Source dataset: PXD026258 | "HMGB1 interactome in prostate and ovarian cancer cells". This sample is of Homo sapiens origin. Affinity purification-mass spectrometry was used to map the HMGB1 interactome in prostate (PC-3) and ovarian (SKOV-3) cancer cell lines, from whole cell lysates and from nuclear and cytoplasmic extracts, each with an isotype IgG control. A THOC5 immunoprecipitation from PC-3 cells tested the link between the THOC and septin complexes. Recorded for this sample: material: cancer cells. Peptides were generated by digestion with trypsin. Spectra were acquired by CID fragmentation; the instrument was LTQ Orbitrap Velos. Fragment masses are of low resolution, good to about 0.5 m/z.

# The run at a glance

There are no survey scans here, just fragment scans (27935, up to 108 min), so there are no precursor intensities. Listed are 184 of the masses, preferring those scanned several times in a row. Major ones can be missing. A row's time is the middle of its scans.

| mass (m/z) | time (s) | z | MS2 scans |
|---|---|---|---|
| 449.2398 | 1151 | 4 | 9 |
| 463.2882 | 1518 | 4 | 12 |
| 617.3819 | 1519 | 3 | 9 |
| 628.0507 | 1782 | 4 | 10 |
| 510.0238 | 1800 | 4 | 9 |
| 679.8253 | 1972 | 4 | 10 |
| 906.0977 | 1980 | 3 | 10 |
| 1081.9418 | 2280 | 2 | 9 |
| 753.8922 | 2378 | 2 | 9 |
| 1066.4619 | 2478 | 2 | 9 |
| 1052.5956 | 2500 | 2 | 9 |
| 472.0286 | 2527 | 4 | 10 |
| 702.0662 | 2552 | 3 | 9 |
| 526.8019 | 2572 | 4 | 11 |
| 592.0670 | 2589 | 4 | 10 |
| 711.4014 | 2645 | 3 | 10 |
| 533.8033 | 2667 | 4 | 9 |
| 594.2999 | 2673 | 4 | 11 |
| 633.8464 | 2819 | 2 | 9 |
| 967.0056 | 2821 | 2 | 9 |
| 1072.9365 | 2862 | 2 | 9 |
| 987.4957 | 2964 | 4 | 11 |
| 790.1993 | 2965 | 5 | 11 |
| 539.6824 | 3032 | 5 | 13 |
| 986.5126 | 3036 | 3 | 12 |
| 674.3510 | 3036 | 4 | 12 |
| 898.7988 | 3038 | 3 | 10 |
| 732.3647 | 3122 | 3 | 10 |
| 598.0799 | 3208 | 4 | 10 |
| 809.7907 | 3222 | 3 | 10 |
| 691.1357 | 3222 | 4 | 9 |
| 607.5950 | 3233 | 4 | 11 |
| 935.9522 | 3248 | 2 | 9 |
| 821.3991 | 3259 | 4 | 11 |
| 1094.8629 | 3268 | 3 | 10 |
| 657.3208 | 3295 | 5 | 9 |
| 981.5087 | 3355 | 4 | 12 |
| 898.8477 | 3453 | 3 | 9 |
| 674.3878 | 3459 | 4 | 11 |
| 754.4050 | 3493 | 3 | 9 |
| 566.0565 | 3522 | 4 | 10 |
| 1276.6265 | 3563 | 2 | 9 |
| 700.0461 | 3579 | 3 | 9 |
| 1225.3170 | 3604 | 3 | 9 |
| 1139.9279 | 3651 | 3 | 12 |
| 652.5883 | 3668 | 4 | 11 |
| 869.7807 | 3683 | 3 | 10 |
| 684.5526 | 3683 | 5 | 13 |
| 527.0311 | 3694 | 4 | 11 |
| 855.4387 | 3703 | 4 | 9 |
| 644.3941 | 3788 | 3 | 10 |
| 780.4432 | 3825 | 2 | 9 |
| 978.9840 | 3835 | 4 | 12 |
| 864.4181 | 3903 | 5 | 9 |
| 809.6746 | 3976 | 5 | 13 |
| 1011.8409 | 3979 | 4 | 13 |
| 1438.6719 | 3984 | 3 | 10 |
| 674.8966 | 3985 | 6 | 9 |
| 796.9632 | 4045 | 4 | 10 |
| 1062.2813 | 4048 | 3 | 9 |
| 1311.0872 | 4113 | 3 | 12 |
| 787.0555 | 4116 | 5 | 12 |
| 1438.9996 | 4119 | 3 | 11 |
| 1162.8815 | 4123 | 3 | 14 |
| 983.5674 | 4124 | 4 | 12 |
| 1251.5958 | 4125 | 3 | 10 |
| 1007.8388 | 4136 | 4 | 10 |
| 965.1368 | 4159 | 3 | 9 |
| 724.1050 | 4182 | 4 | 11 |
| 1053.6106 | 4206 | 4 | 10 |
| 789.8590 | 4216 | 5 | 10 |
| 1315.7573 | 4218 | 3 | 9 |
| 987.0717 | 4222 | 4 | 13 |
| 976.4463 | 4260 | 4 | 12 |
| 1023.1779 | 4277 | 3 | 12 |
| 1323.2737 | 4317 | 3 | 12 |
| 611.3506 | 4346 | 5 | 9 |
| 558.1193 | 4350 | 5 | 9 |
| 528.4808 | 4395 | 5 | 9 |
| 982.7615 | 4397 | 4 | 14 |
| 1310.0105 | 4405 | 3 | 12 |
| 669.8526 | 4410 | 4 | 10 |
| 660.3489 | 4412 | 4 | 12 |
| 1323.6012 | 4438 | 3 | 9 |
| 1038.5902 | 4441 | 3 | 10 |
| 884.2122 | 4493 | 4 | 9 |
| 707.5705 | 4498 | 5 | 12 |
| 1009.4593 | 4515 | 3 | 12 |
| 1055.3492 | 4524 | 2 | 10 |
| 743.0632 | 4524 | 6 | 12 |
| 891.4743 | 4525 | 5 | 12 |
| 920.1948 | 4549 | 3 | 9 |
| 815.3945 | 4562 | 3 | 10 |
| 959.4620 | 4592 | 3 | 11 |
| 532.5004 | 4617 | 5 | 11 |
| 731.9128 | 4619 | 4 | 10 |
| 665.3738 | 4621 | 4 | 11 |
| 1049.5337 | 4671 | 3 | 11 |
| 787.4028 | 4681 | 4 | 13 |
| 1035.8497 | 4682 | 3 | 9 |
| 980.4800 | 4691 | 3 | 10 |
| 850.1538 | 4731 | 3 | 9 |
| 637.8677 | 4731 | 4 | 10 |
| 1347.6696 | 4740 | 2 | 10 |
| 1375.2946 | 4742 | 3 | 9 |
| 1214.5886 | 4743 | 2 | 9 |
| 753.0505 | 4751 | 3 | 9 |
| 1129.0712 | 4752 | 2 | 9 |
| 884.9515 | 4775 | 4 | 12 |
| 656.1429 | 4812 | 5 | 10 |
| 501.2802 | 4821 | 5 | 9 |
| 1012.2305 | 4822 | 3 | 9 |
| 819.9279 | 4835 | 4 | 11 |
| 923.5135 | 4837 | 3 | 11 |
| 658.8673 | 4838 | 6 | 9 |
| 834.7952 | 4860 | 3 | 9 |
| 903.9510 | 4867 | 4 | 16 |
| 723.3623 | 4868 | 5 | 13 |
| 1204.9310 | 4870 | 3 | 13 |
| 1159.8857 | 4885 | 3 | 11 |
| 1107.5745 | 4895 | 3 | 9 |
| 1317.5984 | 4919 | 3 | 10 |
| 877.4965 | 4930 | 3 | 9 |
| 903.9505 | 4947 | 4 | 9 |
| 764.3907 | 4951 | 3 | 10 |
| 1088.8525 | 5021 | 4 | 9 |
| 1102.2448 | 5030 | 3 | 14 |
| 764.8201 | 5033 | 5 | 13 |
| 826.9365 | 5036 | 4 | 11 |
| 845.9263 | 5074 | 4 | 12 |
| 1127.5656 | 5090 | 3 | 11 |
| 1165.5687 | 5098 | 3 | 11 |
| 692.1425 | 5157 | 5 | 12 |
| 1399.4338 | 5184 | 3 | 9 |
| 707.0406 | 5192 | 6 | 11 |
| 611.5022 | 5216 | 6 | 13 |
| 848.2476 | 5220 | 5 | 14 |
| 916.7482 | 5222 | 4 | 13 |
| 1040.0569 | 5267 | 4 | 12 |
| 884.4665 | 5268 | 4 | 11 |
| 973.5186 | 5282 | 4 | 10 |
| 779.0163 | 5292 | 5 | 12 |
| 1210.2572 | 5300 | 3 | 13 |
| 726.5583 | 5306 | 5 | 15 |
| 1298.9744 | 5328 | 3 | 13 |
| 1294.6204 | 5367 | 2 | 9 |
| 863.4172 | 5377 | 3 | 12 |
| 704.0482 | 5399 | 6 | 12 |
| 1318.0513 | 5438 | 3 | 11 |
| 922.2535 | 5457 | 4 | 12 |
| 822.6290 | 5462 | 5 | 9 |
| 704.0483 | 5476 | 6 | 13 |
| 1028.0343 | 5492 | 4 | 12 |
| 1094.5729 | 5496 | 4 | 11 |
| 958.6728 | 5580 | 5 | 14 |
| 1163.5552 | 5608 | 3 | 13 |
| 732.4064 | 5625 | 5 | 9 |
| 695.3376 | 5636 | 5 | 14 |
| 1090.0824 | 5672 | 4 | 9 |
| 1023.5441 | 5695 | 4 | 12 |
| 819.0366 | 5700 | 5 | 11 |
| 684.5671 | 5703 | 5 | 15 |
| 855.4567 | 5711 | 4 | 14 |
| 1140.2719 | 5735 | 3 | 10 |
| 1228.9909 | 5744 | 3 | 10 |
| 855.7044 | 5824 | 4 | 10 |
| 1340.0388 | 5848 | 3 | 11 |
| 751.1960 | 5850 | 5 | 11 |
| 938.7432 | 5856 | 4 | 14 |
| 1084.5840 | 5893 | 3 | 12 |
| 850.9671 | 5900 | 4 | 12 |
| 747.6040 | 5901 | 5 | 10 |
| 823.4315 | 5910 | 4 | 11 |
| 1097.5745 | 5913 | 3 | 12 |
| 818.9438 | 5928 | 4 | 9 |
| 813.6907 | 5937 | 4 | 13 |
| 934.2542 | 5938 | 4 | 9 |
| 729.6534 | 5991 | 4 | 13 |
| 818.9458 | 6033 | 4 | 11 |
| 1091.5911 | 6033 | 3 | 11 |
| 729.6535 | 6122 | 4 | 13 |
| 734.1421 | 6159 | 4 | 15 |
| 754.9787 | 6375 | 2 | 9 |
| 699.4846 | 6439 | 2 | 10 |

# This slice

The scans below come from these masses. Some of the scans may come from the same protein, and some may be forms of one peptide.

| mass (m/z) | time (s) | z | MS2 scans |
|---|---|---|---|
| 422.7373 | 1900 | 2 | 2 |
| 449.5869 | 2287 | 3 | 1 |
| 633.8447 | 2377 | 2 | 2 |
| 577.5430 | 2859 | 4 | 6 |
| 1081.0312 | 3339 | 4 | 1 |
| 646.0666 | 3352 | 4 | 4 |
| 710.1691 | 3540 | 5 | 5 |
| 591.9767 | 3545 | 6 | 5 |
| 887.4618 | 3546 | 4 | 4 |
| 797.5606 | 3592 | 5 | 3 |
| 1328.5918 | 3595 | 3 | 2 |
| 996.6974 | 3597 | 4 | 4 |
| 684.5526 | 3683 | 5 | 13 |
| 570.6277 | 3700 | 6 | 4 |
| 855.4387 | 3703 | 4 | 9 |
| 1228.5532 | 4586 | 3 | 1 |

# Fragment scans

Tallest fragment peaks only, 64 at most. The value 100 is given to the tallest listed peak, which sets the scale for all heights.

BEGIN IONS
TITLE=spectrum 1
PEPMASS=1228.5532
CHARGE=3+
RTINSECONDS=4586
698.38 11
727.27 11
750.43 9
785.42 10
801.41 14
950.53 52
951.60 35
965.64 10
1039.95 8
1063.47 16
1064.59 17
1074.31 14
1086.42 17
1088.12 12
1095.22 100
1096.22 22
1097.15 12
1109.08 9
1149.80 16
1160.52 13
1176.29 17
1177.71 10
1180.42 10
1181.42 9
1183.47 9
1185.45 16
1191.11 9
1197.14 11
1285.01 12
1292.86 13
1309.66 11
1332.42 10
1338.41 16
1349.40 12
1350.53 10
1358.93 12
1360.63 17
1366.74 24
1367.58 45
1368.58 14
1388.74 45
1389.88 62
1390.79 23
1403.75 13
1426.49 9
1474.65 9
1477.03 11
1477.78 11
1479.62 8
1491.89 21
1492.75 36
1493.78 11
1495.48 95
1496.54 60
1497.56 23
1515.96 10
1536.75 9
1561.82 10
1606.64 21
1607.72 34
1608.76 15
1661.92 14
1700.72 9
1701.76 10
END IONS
Top hit: WKGFSDEDNTWEPEENLDCPDLIAEFLQSQK - 90%
From: Chromobox protein homolog 1 (CBX1, P83916)
Fragment ions: y19++ 1095.22, b12 1495.48, b12 isotope 1496.54, y8 950.53, b23++ 1367.58, y12 1388.74, y8 isotope 951.60, y14 1606.64, y13 1491.89, y23++ 1360.63, y9 1063.47, b28++ 1661.92, b11-NH3 1349.40, b18-H2O++ 1088.12, b20++ 1197.14, b10 1180.42, b11-NH3 isotope 1350.53, y6 750.43, y13-NH3 1474.65, b10 isotope 1181.42

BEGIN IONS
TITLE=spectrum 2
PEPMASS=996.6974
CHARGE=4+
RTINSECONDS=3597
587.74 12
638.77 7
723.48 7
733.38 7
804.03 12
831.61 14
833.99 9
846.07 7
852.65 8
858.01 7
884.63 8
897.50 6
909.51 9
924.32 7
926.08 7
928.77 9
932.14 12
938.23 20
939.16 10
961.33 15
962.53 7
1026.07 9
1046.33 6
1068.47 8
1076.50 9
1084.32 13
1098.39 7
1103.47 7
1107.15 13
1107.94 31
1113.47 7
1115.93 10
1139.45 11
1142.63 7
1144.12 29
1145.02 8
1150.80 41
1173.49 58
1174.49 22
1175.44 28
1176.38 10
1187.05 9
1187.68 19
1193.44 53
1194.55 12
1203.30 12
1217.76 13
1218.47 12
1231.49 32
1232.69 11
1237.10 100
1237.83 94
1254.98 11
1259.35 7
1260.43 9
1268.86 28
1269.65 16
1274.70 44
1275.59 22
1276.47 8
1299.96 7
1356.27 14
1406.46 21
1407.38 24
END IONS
Top hit: YLMEEDEDAYKKQFSQYIKNSVTPDMMEEMYK - 90%
From: Large ribosomal subunit protein uL18 (RPL5, P46777)
Fragment ions: y9 1173.49, y10 1274.70, y10 isotope 1275.59, y9 isotope 1174.49, b23++ 1406.46, y7 961.33, y27+++ 1107.15, y8 1076.50, b10 1259.35, y7 isotope 962.53

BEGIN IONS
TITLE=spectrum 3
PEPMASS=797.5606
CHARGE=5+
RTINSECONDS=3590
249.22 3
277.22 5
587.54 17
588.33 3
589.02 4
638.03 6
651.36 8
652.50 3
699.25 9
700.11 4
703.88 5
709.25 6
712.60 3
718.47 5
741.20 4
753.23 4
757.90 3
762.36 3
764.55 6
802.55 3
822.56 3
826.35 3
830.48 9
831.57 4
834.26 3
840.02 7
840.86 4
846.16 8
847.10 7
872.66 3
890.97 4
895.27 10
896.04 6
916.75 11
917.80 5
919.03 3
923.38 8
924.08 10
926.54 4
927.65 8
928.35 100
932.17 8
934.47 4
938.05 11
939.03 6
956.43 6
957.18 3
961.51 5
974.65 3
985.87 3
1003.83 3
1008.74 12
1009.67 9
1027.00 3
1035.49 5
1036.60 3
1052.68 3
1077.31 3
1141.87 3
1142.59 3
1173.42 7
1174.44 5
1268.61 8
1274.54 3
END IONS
Top hit: YLMEEDEDAYKKQFSQYIKNSVTPDMMEEMYK - 90%
From: Large ribosomal subunit protein uL18 (RPL5, P46777)
Fragment ions: y9++ 587.54, b25+++ 1008.74, b23+++ 938.05, y5 699.25, y6 830.48, y9 1173.42, y9 isotope 1174.44, b2 277.22, y7 961.51, y5 isotope 700.11, y6 isotope 831.57, a2 249.22

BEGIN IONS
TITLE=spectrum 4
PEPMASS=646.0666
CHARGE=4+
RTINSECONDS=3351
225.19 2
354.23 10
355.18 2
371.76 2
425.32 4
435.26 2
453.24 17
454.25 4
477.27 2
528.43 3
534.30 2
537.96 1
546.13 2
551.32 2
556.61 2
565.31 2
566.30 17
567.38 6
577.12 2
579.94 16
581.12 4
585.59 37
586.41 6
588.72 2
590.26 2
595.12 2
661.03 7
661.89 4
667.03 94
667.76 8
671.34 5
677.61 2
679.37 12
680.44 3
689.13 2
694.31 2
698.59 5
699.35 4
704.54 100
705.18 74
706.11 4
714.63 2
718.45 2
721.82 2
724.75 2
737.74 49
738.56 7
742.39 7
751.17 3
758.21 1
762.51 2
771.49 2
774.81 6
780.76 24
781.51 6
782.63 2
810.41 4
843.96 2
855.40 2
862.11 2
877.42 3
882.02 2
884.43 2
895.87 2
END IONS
Top hit: ELEVLLMCNKSYCAEIAHNVSSK - 90%
From: Large ribosomal subunit protein eL32 (RPL32, P62910)
Fragment ions: y18+++ 667.03, y13++ 705.18, y20+++ 737.74, y16+++ 585.59, y21+++ 780.76, b5-H2O 566.30, b4-H2O 453.24, y11++ 579.94, b6-H2O 679.37, b3-H2O 354.23, y7 742.39, b5-H2O isotope 567.38, y6 671.34, b4-H2O isotope 454.25, b7-H2O 810.41, y16++ 877.42, b6-H2O isotope 680.44, b2-H2O 225.19, b3-H2O isotope 355.18

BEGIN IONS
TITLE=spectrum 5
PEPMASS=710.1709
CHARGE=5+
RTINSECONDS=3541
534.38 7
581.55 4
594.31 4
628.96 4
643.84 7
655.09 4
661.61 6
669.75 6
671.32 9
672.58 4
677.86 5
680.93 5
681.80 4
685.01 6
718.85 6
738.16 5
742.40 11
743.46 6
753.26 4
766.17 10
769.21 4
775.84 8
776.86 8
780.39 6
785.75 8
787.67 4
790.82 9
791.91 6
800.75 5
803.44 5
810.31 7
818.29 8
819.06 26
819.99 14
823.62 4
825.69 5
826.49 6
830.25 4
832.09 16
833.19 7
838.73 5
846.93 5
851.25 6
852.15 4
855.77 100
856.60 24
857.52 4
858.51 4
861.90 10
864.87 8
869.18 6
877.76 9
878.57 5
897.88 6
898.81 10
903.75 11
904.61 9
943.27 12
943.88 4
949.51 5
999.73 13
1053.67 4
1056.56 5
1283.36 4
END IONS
Compared with scan 4, this peptide measures about 965.58 Da heavier. Shared peaks include scan 4's y6, y7 and y16++.
Top hit: KFLVHNVKELEVLLMCNKSYCAEIAHNVSSK - 90%
From: Large ribosomal subunit protein eL32 (RPL32, P62910)
Fragment ions: b14++ 832.09, y18++ 999.73, y17++ 943.27, y7 742.40, y6 671.32, y16++ 877.76, y22+++ 818.29, y5 534.38, y7 isotope 743.46

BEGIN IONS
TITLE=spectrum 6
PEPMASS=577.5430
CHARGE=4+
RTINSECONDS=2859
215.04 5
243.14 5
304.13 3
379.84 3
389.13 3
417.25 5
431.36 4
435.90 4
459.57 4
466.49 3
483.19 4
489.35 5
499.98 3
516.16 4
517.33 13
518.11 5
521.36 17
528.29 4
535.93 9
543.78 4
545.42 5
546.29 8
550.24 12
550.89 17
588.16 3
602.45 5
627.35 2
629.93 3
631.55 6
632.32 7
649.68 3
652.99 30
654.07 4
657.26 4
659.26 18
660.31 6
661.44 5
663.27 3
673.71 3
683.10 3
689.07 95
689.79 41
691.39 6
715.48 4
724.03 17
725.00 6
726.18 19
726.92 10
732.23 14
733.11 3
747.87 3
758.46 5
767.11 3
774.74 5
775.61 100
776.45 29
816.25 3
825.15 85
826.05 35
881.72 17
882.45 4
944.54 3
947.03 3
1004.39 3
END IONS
Top hit: IEGDMIVCAAYAHELPKYGVK - 90%
From: Large ribosomal subunit protein uL18 (RPL5, P46777)
Fragment ions: y14++ 775.61, y15++ 825.15, y11++ 652.99, y20-H2O+++ 726.18, b6 659.26, y16++ 881.72, y13++ 724.03, y20+++ 732.23, y14+++ 517.33, y15+++ 550.24, y9++ 535.93, b5 546.29, y6 691.39, b6 isotope 660.31, b2 243.14, b7 758.46, a2 215.04, b5-H2O 528.29, y17++ 947.03

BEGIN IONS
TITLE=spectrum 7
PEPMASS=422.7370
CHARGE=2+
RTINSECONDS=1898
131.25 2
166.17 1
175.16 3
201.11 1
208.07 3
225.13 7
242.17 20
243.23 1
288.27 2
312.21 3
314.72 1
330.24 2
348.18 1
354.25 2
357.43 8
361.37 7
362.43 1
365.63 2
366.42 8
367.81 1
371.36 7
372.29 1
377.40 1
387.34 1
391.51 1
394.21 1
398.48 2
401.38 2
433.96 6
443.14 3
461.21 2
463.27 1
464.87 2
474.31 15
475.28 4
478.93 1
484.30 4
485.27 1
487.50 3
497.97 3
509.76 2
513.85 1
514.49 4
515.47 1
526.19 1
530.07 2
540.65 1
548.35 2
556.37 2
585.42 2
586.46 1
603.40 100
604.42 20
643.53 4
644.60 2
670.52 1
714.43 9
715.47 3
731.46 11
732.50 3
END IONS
Top hit: GALEIWR - 95%
From: Isoform 3 of LIM domain only protein 7 (LMO7, Q8WWI1-3) (or a close relative)
Fragment ions: y4 603.40, b3 242.17, y4 isotope 604.42, y3 474.31, b3-NH3 225.13, b4 371.36, y2 361.37, y3 isotope 475.28, b5 484.30, y1 175.16, b5 isotope 485.27, b4 isotope 372.29, y2 isotope 362.43

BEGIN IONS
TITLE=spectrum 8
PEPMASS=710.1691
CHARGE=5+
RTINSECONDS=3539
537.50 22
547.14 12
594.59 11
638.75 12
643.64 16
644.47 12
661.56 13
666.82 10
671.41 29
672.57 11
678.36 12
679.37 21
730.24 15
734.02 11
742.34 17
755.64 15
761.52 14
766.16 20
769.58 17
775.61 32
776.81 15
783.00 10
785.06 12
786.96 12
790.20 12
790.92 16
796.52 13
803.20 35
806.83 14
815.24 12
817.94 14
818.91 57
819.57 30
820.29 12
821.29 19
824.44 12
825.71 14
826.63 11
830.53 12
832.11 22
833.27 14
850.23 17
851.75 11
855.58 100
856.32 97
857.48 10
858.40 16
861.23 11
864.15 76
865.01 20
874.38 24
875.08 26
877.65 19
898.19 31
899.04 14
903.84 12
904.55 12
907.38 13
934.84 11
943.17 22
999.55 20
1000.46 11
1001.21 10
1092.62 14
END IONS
The same precursor as scan 5 and at about the same time. Shared peaks include that scan's y6, y7, y16++ and y17++.
Top hit: KFLVHNVKELEVLLMCNKSYCAEIAHNVSSK - 90%
From: Large ribosomal subunit protein eL32 (RPL32, P62910)
Fragment ions: y8 855.58, b13++ 775.61, y6 671.41, y17++ 943.17, y16++ 877.65, y7 742.34, y6 isotope 672.57

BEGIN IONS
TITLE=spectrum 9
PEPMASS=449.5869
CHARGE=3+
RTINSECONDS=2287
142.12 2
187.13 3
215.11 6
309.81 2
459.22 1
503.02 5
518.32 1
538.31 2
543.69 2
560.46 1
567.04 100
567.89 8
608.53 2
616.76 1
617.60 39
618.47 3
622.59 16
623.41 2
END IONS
Top hit: ITGASLADIMAKR - 99%
From: Large ribosomal subunit protein eL24 (RPL24, P83731)
Fragment ions: y11++ 567.04, y12++ 617.60, b2 215.11, y9++ 503.02, a2 187.13, y12-H2O++ 608.53, y10++ 538.31

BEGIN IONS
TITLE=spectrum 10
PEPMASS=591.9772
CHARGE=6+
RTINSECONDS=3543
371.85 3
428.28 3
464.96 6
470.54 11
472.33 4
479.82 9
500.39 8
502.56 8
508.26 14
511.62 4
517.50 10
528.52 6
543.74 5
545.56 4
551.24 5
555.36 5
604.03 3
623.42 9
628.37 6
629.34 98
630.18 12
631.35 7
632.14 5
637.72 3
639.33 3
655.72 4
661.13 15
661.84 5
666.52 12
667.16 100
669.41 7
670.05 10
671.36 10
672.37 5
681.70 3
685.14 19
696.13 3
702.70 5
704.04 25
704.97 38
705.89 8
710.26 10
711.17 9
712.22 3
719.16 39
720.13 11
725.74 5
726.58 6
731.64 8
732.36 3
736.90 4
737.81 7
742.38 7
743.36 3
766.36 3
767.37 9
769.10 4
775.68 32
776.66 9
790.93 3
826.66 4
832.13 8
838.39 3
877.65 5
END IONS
Same neutral mass as scan 8, at another charge and at about the same time. The peaks in common include scan 8's b13++, y6 and y7.
Top hit: KFLVHNVKELEVLLMCNKSYCAEIAHNVSSK - 90%
From: Large ribosomal subunit protein eL32 (RPL32, P62910)
Fragment ions: y17+++ 629.34, b12++ 719.16, y13++ 704.97, b13++ 775.68, y6 671.36, y7 742.38, y6 isotope 672.37, y7 isotope 743.36

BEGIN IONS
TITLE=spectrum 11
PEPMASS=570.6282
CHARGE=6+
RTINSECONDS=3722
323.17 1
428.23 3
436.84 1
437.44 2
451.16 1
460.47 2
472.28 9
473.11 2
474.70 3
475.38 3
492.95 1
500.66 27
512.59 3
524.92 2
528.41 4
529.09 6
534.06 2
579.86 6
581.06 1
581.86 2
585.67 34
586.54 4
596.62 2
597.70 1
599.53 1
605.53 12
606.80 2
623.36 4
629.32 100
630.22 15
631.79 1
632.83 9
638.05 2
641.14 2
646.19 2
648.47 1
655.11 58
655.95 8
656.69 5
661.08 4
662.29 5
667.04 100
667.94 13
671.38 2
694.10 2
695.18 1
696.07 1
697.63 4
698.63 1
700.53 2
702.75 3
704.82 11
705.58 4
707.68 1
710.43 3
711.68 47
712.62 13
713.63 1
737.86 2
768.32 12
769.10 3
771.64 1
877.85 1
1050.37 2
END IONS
Compared with scan 10, this peptide measures about 128.09 Da lighter. The peaks in common include scan 10's y17+++. Shifted by that mass, divided by the ion's charge: scan 10's b12++ to 655.11 (b11++ here), b13++ to 711.68 (b12++ here).
Top hit: FLVHNVKELEVLLMCNKSYCAEIAHNVSSK - 90%
From: Large ribosomal subunit protein eL32 (RPL32, P62910)
Fragment ions: y18+++ 667.04, y17+++ 629.32, b11++ 655.11, b12++ 711.68, y16+++ 585.67, b13++ 768.32, b10++ 605.53, y13++ or y19+++ 704.82, y10++ 528.41, b6 710.43, y8++ 428.23

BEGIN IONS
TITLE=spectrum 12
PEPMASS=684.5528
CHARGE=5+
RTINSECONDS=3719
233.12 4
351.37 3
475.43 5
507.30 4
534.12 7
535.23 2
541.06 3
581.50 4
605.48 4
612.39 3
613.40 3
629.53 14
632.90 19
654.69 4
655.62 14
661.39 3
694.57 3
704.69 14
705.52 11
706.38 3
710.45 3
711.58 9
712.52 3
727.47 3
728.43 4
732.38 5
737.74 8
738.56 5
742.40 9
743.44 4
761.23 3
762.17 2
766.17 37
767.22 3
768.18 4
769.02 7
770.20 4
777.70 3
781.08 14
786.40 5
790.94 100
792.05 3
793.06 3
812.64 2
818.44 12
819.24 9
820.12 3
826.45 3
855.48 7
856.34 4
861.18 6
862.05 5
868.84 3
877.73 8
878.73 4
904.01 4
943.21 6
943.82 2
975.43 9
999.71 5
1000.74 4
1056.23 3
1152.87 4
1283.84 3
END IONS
Against scan 8, this peptide measures about 128.08 Da lighter. Recurring here: that scan's y7, y8, y16++ and y17++. Shifted by that mass, divided by the ion's charge: that scan's b13++ to 711.58 (b12++ here).
Top hit: FLVHNVKELEVLLMCNKSYCAEIAHNVSSK - 90%
From: Large ribosomal subunit protein eL32 (RPL32, P62910)
Fragment ions: y19+++ or y13++ 704.69, y22+++ 818.44, y7 742.40, b12++ 711.58, y20+++ 737.74, y16++ 877.73, y8 855.48, y17++ 943.21, y18++ 999.71, y7 isotope 743.44, y8 isotope 856.34, a2 233.12, b6 710.45, y19++ 1056.23

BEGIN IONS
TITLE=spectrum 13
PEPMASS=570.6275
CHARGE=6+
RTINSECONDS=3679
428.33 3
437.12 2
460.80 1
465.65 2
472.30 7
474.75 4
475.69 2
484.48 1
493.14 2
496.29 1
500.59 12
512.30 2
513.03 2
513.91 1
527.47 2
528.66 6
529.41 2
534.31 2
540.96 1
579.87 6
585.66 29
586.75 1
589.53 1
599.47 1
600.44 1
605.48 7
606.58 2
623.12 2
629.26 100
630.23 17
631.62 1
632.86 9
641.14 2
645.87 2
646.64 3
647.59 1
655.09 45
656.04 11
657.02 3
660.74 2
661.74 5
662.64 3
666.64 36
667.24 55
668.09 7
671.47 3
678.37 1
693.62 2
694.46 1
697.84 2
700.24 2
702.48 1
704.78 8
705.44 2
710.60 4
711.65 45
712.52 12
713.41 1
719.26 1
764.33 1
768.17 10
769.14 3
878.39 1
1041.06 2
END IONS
Same precursor as scan 11. The peaks in common include scan 11's b10++, b11++, b12++, b13++, y8++, y16+++, y17+++ and y18+++.
Top hit: FLVHNVKELEVLLMCNKSYCAEIAHNVSSK - 90%
From: Large ribosomal subunit protein eL32 (RPL32, P62910)
Fragment ions: y17+++ 629.26, b11++ 655.09, b12++ 711.65, y18+++ 666.64, y16+++ 585.66, b13++ 768.17, y13++ or y19+++ 704.78, b10++ 605.48, y6 671.47, y8++ 428.33

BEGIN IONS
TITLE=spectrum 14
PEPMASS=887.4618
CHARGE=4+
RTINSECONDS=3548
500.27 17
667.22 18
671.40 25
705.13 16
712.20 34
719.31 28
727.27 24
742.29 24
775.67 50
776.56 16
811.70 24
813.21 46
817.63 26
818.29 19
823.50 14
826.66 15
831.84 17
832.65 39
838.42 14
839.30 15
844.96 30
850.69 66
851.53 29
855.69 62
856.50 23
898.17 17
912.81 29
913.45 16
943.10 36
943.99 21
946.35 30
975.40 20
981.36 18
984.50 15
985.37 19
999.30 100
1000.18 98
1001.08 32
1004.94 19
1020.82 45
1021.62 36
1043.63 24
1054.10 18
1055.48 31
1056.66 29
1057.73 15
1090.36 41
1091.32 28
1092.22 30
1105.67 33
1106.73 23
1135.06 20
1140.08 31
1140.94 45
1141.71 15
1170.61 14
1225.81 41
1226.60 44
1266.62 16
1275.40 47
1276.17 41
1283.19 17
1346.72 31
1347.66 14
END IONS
The same neutral mass as scan 5, at another charge and at about the same time. The peaks in common include that scan's y6, y7, y17++, y18++ and y22+++.
Top hit: KFLVHNVKELEVLLMCNKSYCAEIAHNVSSK - 90%
From: Large ribosomal subunit protein eL32 (RPL32, P62910)
Fragment ions: y18++ 999.30, y8 855.69, b13++ 775.67, y27+++ 1020.82, y22++ 1226.60, y17++ 943.10, y20++ 1105.67, b23++ 1346.72, y10 1055.48, y6 671.40, y7 742.29, y8 isotope 856.50, y22+++ 818.29, y9 984.50, b7 or y8-NH3 838.42

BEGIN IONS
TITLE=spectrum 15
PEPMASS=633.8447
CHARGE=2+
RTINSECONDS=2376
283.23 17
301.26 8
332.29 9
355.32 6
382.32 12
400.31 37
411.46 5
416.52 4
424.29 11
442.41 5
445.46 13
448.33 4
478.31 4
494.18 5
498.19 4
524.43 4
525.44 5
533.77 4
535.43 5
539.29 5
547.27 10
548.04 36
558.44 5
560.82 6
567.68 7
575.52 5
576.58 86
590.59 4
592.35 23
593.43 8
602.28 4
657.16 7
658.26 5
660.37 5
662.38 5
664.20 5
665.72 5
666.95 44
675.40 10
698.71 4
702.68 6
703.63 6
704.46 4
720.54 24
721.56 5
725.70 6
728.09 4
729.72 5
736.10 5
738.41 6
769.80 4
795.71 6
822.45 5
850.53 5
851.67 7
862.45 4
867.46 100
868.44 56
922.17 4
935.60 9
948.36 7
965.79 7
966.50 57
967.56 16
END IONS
Top hit: DGKVFQFLNAK - 99%
From: Large ribosomal subunit protein eL24 (RPL24, P83731)
Fragment ions: y7 867.46, y10++ 576.58, y8 966.50, y7 isotope 868.44, b4 400.31, y9++ 548.04, y6 720.54, y5 592.35, b3-H2O 283.23, y8 isotope 967.56, y4 445.46, b4-H2O 382.32, b5 547.27, b6 675.40, b8 935.60, y3 332.29, y5 isotope 593.43, b3 301.26, y6 isotope 721.56, y7-NH3 850.53, b7 822.45

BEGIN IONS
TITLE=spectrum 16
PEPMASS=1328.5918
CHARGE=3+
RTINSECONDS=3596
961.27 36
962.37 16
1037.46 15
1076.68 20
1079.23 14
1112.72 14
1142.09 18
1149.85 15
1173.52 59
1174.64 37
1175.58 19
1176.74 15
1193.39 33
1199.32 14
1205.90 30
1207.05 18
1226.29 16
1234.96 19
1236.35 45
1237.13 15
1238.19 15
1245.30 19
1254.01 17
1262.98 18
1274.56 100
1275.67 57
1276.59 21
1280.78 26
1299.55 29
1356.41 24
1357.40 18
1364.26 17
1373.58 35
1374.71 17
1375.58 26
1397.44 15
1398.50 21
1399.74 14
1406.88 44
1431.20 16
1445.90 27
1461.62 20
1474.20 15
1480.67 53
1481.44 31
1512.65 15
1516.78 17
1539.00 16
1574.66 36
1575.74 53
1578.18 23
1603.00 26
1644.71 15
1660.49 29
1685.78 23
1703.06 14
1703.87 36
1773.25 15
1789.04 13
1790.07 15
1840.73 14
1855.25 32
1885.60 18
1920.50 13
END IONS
Same neutral mass as scan 2, at another charge and at about the same time. The peaks in common include scan 2's y7, y9 and y10.
Top hit: YLMEEDEDAYKKQFSQYIKNSVTPDMMEEMYK - 90%
From: Large ribosomal subunit protein uL18 (RPL5, P46777)
Fragment ions: y10 1274.56, y9 1173.52, y10 isotope 1275.67, y24++ 1480.67, y9 isotope 1174.64, y13 1574.66, y7 961.27, y11 1373.58, b19++ 1205.90, b24-H2O++ 1445.90, b26++ 1578.18, y20++ 1234.96, y11 isotope 1374.71, y7 isotope 962.37, y29++ 1789.04

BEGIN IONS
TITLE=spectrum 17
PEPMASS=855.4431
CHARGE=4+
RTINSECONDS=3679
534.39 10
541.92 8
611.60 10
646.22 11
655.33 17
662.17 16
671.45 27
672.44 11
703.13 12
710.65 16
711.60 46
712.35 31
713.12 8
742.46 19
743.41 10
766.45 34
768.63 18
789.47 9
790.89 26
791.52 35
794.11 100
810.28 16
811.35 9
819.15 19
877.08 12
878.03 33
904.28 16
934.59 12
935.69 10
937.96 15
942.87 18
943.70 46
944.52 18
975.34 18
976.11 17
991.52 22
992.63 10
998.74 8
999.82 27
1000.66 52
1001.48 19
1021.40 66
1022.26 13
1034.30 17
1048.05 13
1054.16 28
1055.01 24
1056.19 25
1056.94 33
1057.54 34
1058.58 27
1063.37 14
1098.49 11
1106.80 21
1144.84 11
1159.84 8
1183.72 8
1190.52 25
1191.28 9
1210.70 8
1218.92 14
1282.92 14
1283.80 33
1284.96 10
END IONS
Same neutral mass as scan 12, in a different charge state. The peaks in common include scan 12's b12++, y7, y17++ and y19++.
Top hit: FLVHNVKELEVLLMCNKSYCAEIAHNVSSK - 90%
From: Large ribosomal subunit protein eL32 (RPL32, P62910)
Fragment ions: b26+++ 1000.66, b12++ 711.60, y6 671.45, y19++ 1056.19, y7 742.46, y17++ 942.87, b22++ 1282.92, y6 isotope 672.44, y7 isotope 743.41, y5 534.39

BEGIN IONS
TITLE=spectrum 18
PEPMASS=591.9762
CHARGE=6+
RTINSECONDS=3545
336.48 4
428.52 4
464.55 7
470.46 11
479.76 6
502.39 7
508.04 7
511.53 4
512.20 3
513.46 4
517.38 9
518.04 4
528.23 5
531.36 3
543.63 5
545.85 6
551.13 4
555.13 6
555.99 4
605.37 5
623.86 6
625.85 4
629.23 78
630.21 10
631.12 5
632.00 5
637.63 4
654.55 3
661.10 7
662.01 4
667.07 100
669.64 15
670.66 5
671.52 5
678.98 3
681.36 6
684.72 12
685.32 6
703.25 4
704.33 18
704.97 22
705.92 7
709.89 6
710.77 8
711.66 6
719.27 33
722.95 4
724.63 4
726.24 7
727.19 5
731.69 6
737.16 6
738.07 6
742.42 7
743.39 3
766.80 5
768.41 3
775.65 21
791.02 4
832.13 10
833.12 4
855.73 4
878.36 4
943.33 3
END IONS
Same precursor as scan 10 and at about the same time. Recurring here: that scan's b12++, b13++, y7, y13++ and y17+++.
Top hit: KFLVHNVKELEVLLMCNKSYCAEIAHNVSSK - 90%
From: Large ribosomal subunit protein eL32 (RPL32, P62910)
Fragment ions: y18+++ 667.07, y17+++ 629.23, b12++ 719.27, y13++ 704.97, b13++ 775.65, b11++ 669.64, b4-H2O 470.46, b14++ 832.13, y7 742.42, y7 isotope 743.39

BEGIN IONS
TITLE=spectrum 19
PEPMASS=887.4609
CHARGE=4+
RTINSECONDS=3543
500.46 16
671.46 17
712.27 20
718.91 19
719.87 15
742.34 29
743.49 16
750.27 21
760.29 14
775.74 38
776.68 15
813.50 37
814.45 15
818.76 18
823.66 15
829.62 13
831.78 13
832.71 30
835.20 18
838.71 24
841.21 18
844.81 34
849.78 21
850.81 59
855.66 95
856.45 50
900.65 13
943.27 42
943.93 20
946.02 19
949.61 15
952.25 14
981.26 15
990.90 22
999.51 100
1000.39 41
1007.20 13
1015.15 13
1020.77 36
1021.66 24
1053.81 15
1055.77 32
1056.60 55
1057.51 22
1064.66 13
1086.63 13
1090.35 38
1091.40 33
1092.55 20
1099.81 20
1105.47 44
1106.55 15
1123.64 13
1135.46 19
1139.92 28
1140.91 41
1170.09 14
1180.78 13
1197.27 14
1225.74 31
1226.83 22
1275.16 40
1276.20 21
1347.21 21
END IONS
Same precursor as scan 14 and at about the same time. Shared peaks include scan 14's b13++, y6, y8, y10, y17++, y18++ and y27+++.
Top hit: KFLVHNVKELEVLLMCNKSYCAEIAHNVSSK - 90%
From: Large ribosomal subunit protein eL32 (RPL32, P62910)
Fragment ions: y18++ 999.51, y8 855.66, y17++ 943.27, b13++ 775.74, y27+++ 1020.77, y10 1055.77, b7 838.71, y6 671.46, y21++ 1170.09

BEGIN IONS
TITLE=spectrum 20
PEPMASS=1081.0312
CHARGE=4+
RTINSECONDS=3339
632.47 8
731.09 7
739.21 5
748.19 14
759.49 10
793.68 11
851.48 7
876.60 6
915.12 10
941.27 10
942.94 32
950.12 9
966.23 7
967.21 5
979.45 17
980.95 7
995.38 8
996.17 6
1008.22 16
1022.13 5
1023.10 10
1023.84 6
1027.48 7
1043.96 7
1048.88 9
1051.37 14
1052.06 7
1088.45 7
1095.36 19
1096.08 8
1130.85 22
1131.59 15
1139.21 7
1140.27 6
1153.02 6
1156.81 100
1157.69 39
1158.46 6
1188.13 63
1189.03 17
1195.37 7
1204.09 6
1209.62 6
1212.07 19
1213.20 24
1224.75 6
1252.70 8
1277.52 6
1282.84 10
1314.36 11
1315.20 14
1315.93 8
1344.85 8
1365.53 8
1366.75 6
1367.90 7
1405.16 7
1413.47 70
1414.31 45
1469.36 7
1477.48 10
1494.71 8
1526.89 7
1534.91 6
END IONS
Top hit: SNSWRQPPWLNQPTGFYASSSVQDFSRPPPQLVSTSNR at M+2 - 85%; another sequence or form - 15%
From: Isoform 3 of LIM domain only protein 7 (LMO7, Q8WWI1-3) (or a close relative)
Fragment ions: y26++ 1413.47, y26+++ 942.94, y21++ 1130.85, y22++ 1212.07, y20++ 1095.36, y18++ 1008.22, b12++ or y21-H2O+++ 748.19, y19++ 1051.37, y24++ 1314.36, y14++ 793.68, y27++ 1477.48, y16++ 915.12, b6 or y7-NH3 759.49, b10 1252.70, b12 1494.71, b20++ 1153.02

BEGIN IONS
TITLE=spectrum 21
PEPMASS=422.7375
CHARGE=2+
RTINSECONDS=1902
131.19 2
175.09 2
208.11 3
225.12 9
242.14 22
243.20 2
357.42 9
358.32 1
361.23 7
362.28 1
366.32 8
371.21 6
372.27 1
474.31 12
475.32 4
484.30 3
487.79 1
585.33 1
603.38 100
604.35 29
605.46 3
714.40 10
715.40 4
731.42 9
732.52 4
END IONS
The same precursor as scan 7 and at about the same time. Shared peaks include that scan's b3, b4, b5, y1, y2, y3 and y4.
Top hit: GALEIWR - 98%
From: Isoform 3 of LIM domain only protein 7 (LMO7, Q8WWI1-3) (or a close relative)
Fragment ions: y4 603.38, y4 isotope 604.35, b3 242.14, y3 474.31, b3-NH3 225.12, y2 361.23, b4 371.21, y3 isotope 475.32, b5 484.30, y1 175.09, y4-H2O 585.33, b4 isotope 372.27, y2 isotope 362.28

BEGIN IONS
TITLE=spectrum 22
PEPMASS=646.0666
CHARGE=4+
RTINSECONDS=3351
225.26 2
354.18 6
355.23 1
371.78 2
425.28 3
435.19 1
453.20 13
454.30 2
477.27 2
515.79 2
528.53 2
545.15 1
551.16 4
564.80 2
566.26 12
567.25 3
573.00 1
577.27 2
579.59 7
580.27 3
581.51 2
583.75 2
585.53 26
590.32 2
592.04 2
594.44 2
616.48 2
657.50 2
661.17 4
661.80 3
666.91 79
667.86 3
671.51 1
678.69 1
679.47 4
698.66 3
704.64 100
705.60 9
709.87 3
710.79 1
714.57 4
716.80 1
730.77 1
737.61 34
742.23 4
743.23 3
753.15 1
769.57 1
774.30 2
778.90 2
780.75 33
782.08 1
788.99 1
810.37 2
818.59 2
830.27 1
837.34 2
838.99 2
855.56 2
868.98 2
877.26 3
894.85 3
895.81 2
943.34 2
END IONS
Same precursor as scan 4 and at about the same time. The peaks in common include scan 4's y7, y16+++, y18+++, y20+++ and y21+++.
Top hit: ELEVLLMCNKSYCAEIAHNVSSK - 90%
From: Large ribosomal subunit protein eL32 (RPL32, P62910)
Fragment ions: y19+++ or y13++ 704.64, y18+++ 666.91, y20+++ 737.61, y21+++ 780.75, y16+++ 585.53, b4-H2O 453.20, b5-H2O 566.26, b3-H2O 354.18, b6-H2O 679.47, y7 742.23, b5-H2O isotope 567.25, b4-H2O isotope 454.30, b3-H2O isotope 355.23

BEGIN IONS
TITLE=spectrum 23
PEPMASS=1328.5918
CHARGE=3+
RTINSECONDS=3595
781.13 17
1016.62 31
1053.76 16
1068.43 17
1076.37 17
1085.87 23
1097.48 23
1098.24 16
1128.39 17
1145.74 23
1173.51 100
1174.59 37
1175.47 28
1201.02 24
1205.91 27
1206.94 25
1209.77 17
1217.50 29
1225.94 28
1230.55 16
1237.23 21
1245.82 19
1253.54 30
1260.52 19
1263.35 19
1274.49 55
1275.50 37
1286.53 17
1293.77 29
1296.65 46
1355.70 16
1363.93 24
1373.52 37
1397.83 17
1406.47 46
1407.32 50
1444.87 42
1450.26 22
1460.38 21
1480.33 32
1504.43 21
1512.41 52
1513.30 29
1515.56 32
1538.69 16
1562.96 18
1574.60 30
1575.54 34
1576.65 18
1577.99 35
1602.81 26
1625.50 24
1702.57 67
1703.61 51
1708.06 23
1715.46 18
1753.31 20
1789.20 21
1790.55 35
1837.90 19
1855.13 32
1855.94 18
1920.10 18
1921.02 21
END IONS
Same precursor as scan 16 and at about the same time. Shared peaks include that scan's b19++, b26++, y9, y10, y11, y13, y24++ and y29++.
Top hit: YLMEEDEDAYKKQFSQYIKNSVTPDMMEEMYK - 99%
From: Large ribosomal subunit protein uL18 (RPL5, P46777)
Fragment ions: y9 1173.51, y14 1702.57, y10 1274.49, b25++ 1512.41, y14 isotope 1703.61, b23++ 1406.47, y23++ 1444.87, y9 isotope 1174.59, y10 isotope 1275.50, y11 1373.52, b26++ 1577.99, b14 1790.55, y13 isotope 1575.54, b12 1515.56, y24++ 1480.33, y13 1574.60, b20-H2O++ 1253.54, b19++ 1205.91, y18++ 1097.48, b28++ 1708.06, y29++ 1789.20, y12 1460.38, b30++ 1837.90, y28-H2O++ 1715.46, y8 1076.37, a9 or y26+++ 1068.43, b6 or y19+++ 781.13, y17++ 1053.76, b22++ 1355.70

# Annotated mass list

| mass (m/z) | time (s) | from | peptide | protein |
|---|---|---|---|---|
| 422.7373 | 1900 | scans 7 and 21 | GALEIWR | LMO7 (or a close relative) |
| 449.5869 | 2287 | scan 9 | ITGASLADIMAKR | RPL24 |
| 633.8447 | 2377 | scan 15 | DGKVFQFLNAK | RPL24 |
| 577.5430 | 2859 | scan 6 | IEGDMIVCAAYAHELPKYGVK | RPL5 |
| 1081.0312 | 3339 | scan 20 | SNSWRQPPWLNQPTGFYASSSVQDFSRPPPQLVSTSNR at M+2 | LMO7 (or a close relative) |
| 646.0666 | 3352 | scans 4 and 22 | ELEVLLMCNKSYCAEIAHNVSSK | RPL32 |
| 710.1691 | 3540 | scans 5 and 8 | KFLVHNVKELEVLLMCNKSYCAEIAHNVSSK | RPL32 |
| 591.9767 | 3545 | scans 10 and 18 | KFLVHNVKELEVLLMCNKSYCAEIAHNVSSK | RPL32 |
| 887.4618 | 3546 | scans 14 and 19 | KFLVHNVKELEVLLMCNKSYCAEIAHNVSSK | RPL32 |
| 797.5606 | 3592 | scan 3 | YLMEEDEDAYKKQFSQYIKNSVTPDMMEEMYK | RPL5 |
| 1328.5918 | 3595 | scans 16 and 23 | YLMEEDEDAYKKQFSQYIKNSVTPDMMEEMYK | RPL5 |
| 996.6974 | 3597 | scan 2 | YLMEEDEDAYKKQFSQYIKNSVTPDMMEEMYK | RPL5 |
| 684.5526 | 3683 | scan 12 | FLVHNVKELEVLLMCNKSYCAEIAHNVSSK | RPL32 |
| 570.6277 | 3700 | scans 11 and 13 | FLVHNVKELEVLLMCNKSYCAEIAHNVSSK | RPL32 |
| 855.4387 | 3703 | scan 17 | FLVHNVKELEVLLMCNKSYCAEIAHNVSSK | RPL32 |
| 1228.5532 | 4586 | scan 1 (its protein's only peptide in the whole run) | WKGFSDEDNTWEPEENLDCPDLIAEFLQSQK | CBX1 (rests on one peptide) |

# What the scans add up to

- Scans 2, 3, 6, 16 and 23: 2 peptides of Large ribosomal subunit protein uL18 (RPL5, P46777). These scans cover residues 69-89 and 210-241 of its 297 residues.
- Scans 4, 5, 8, 10, 11, 12, 13, 14, 17, 18, 19 and 22: 3 peptides of Large ribosomal subunit protein eL32 (RPL32, P62910). These scans cover residues 76-106 of its 135 residues.
- Scans 7, 20 and 21: 2 peptides of Isoform 3 of LIM domain only protein 7 (LMO7, Q8WWI1-3). These scans cover residues 28-34 and 1185-1222 of its 1349 residues. Each could also come from a close relative.
- Scans 9 and 15: 2 peptides of Large ribosomal subunit protein eL24 (RPL24, P83731). These scans cover residues 25-35 and 82-94 of its 157 residues.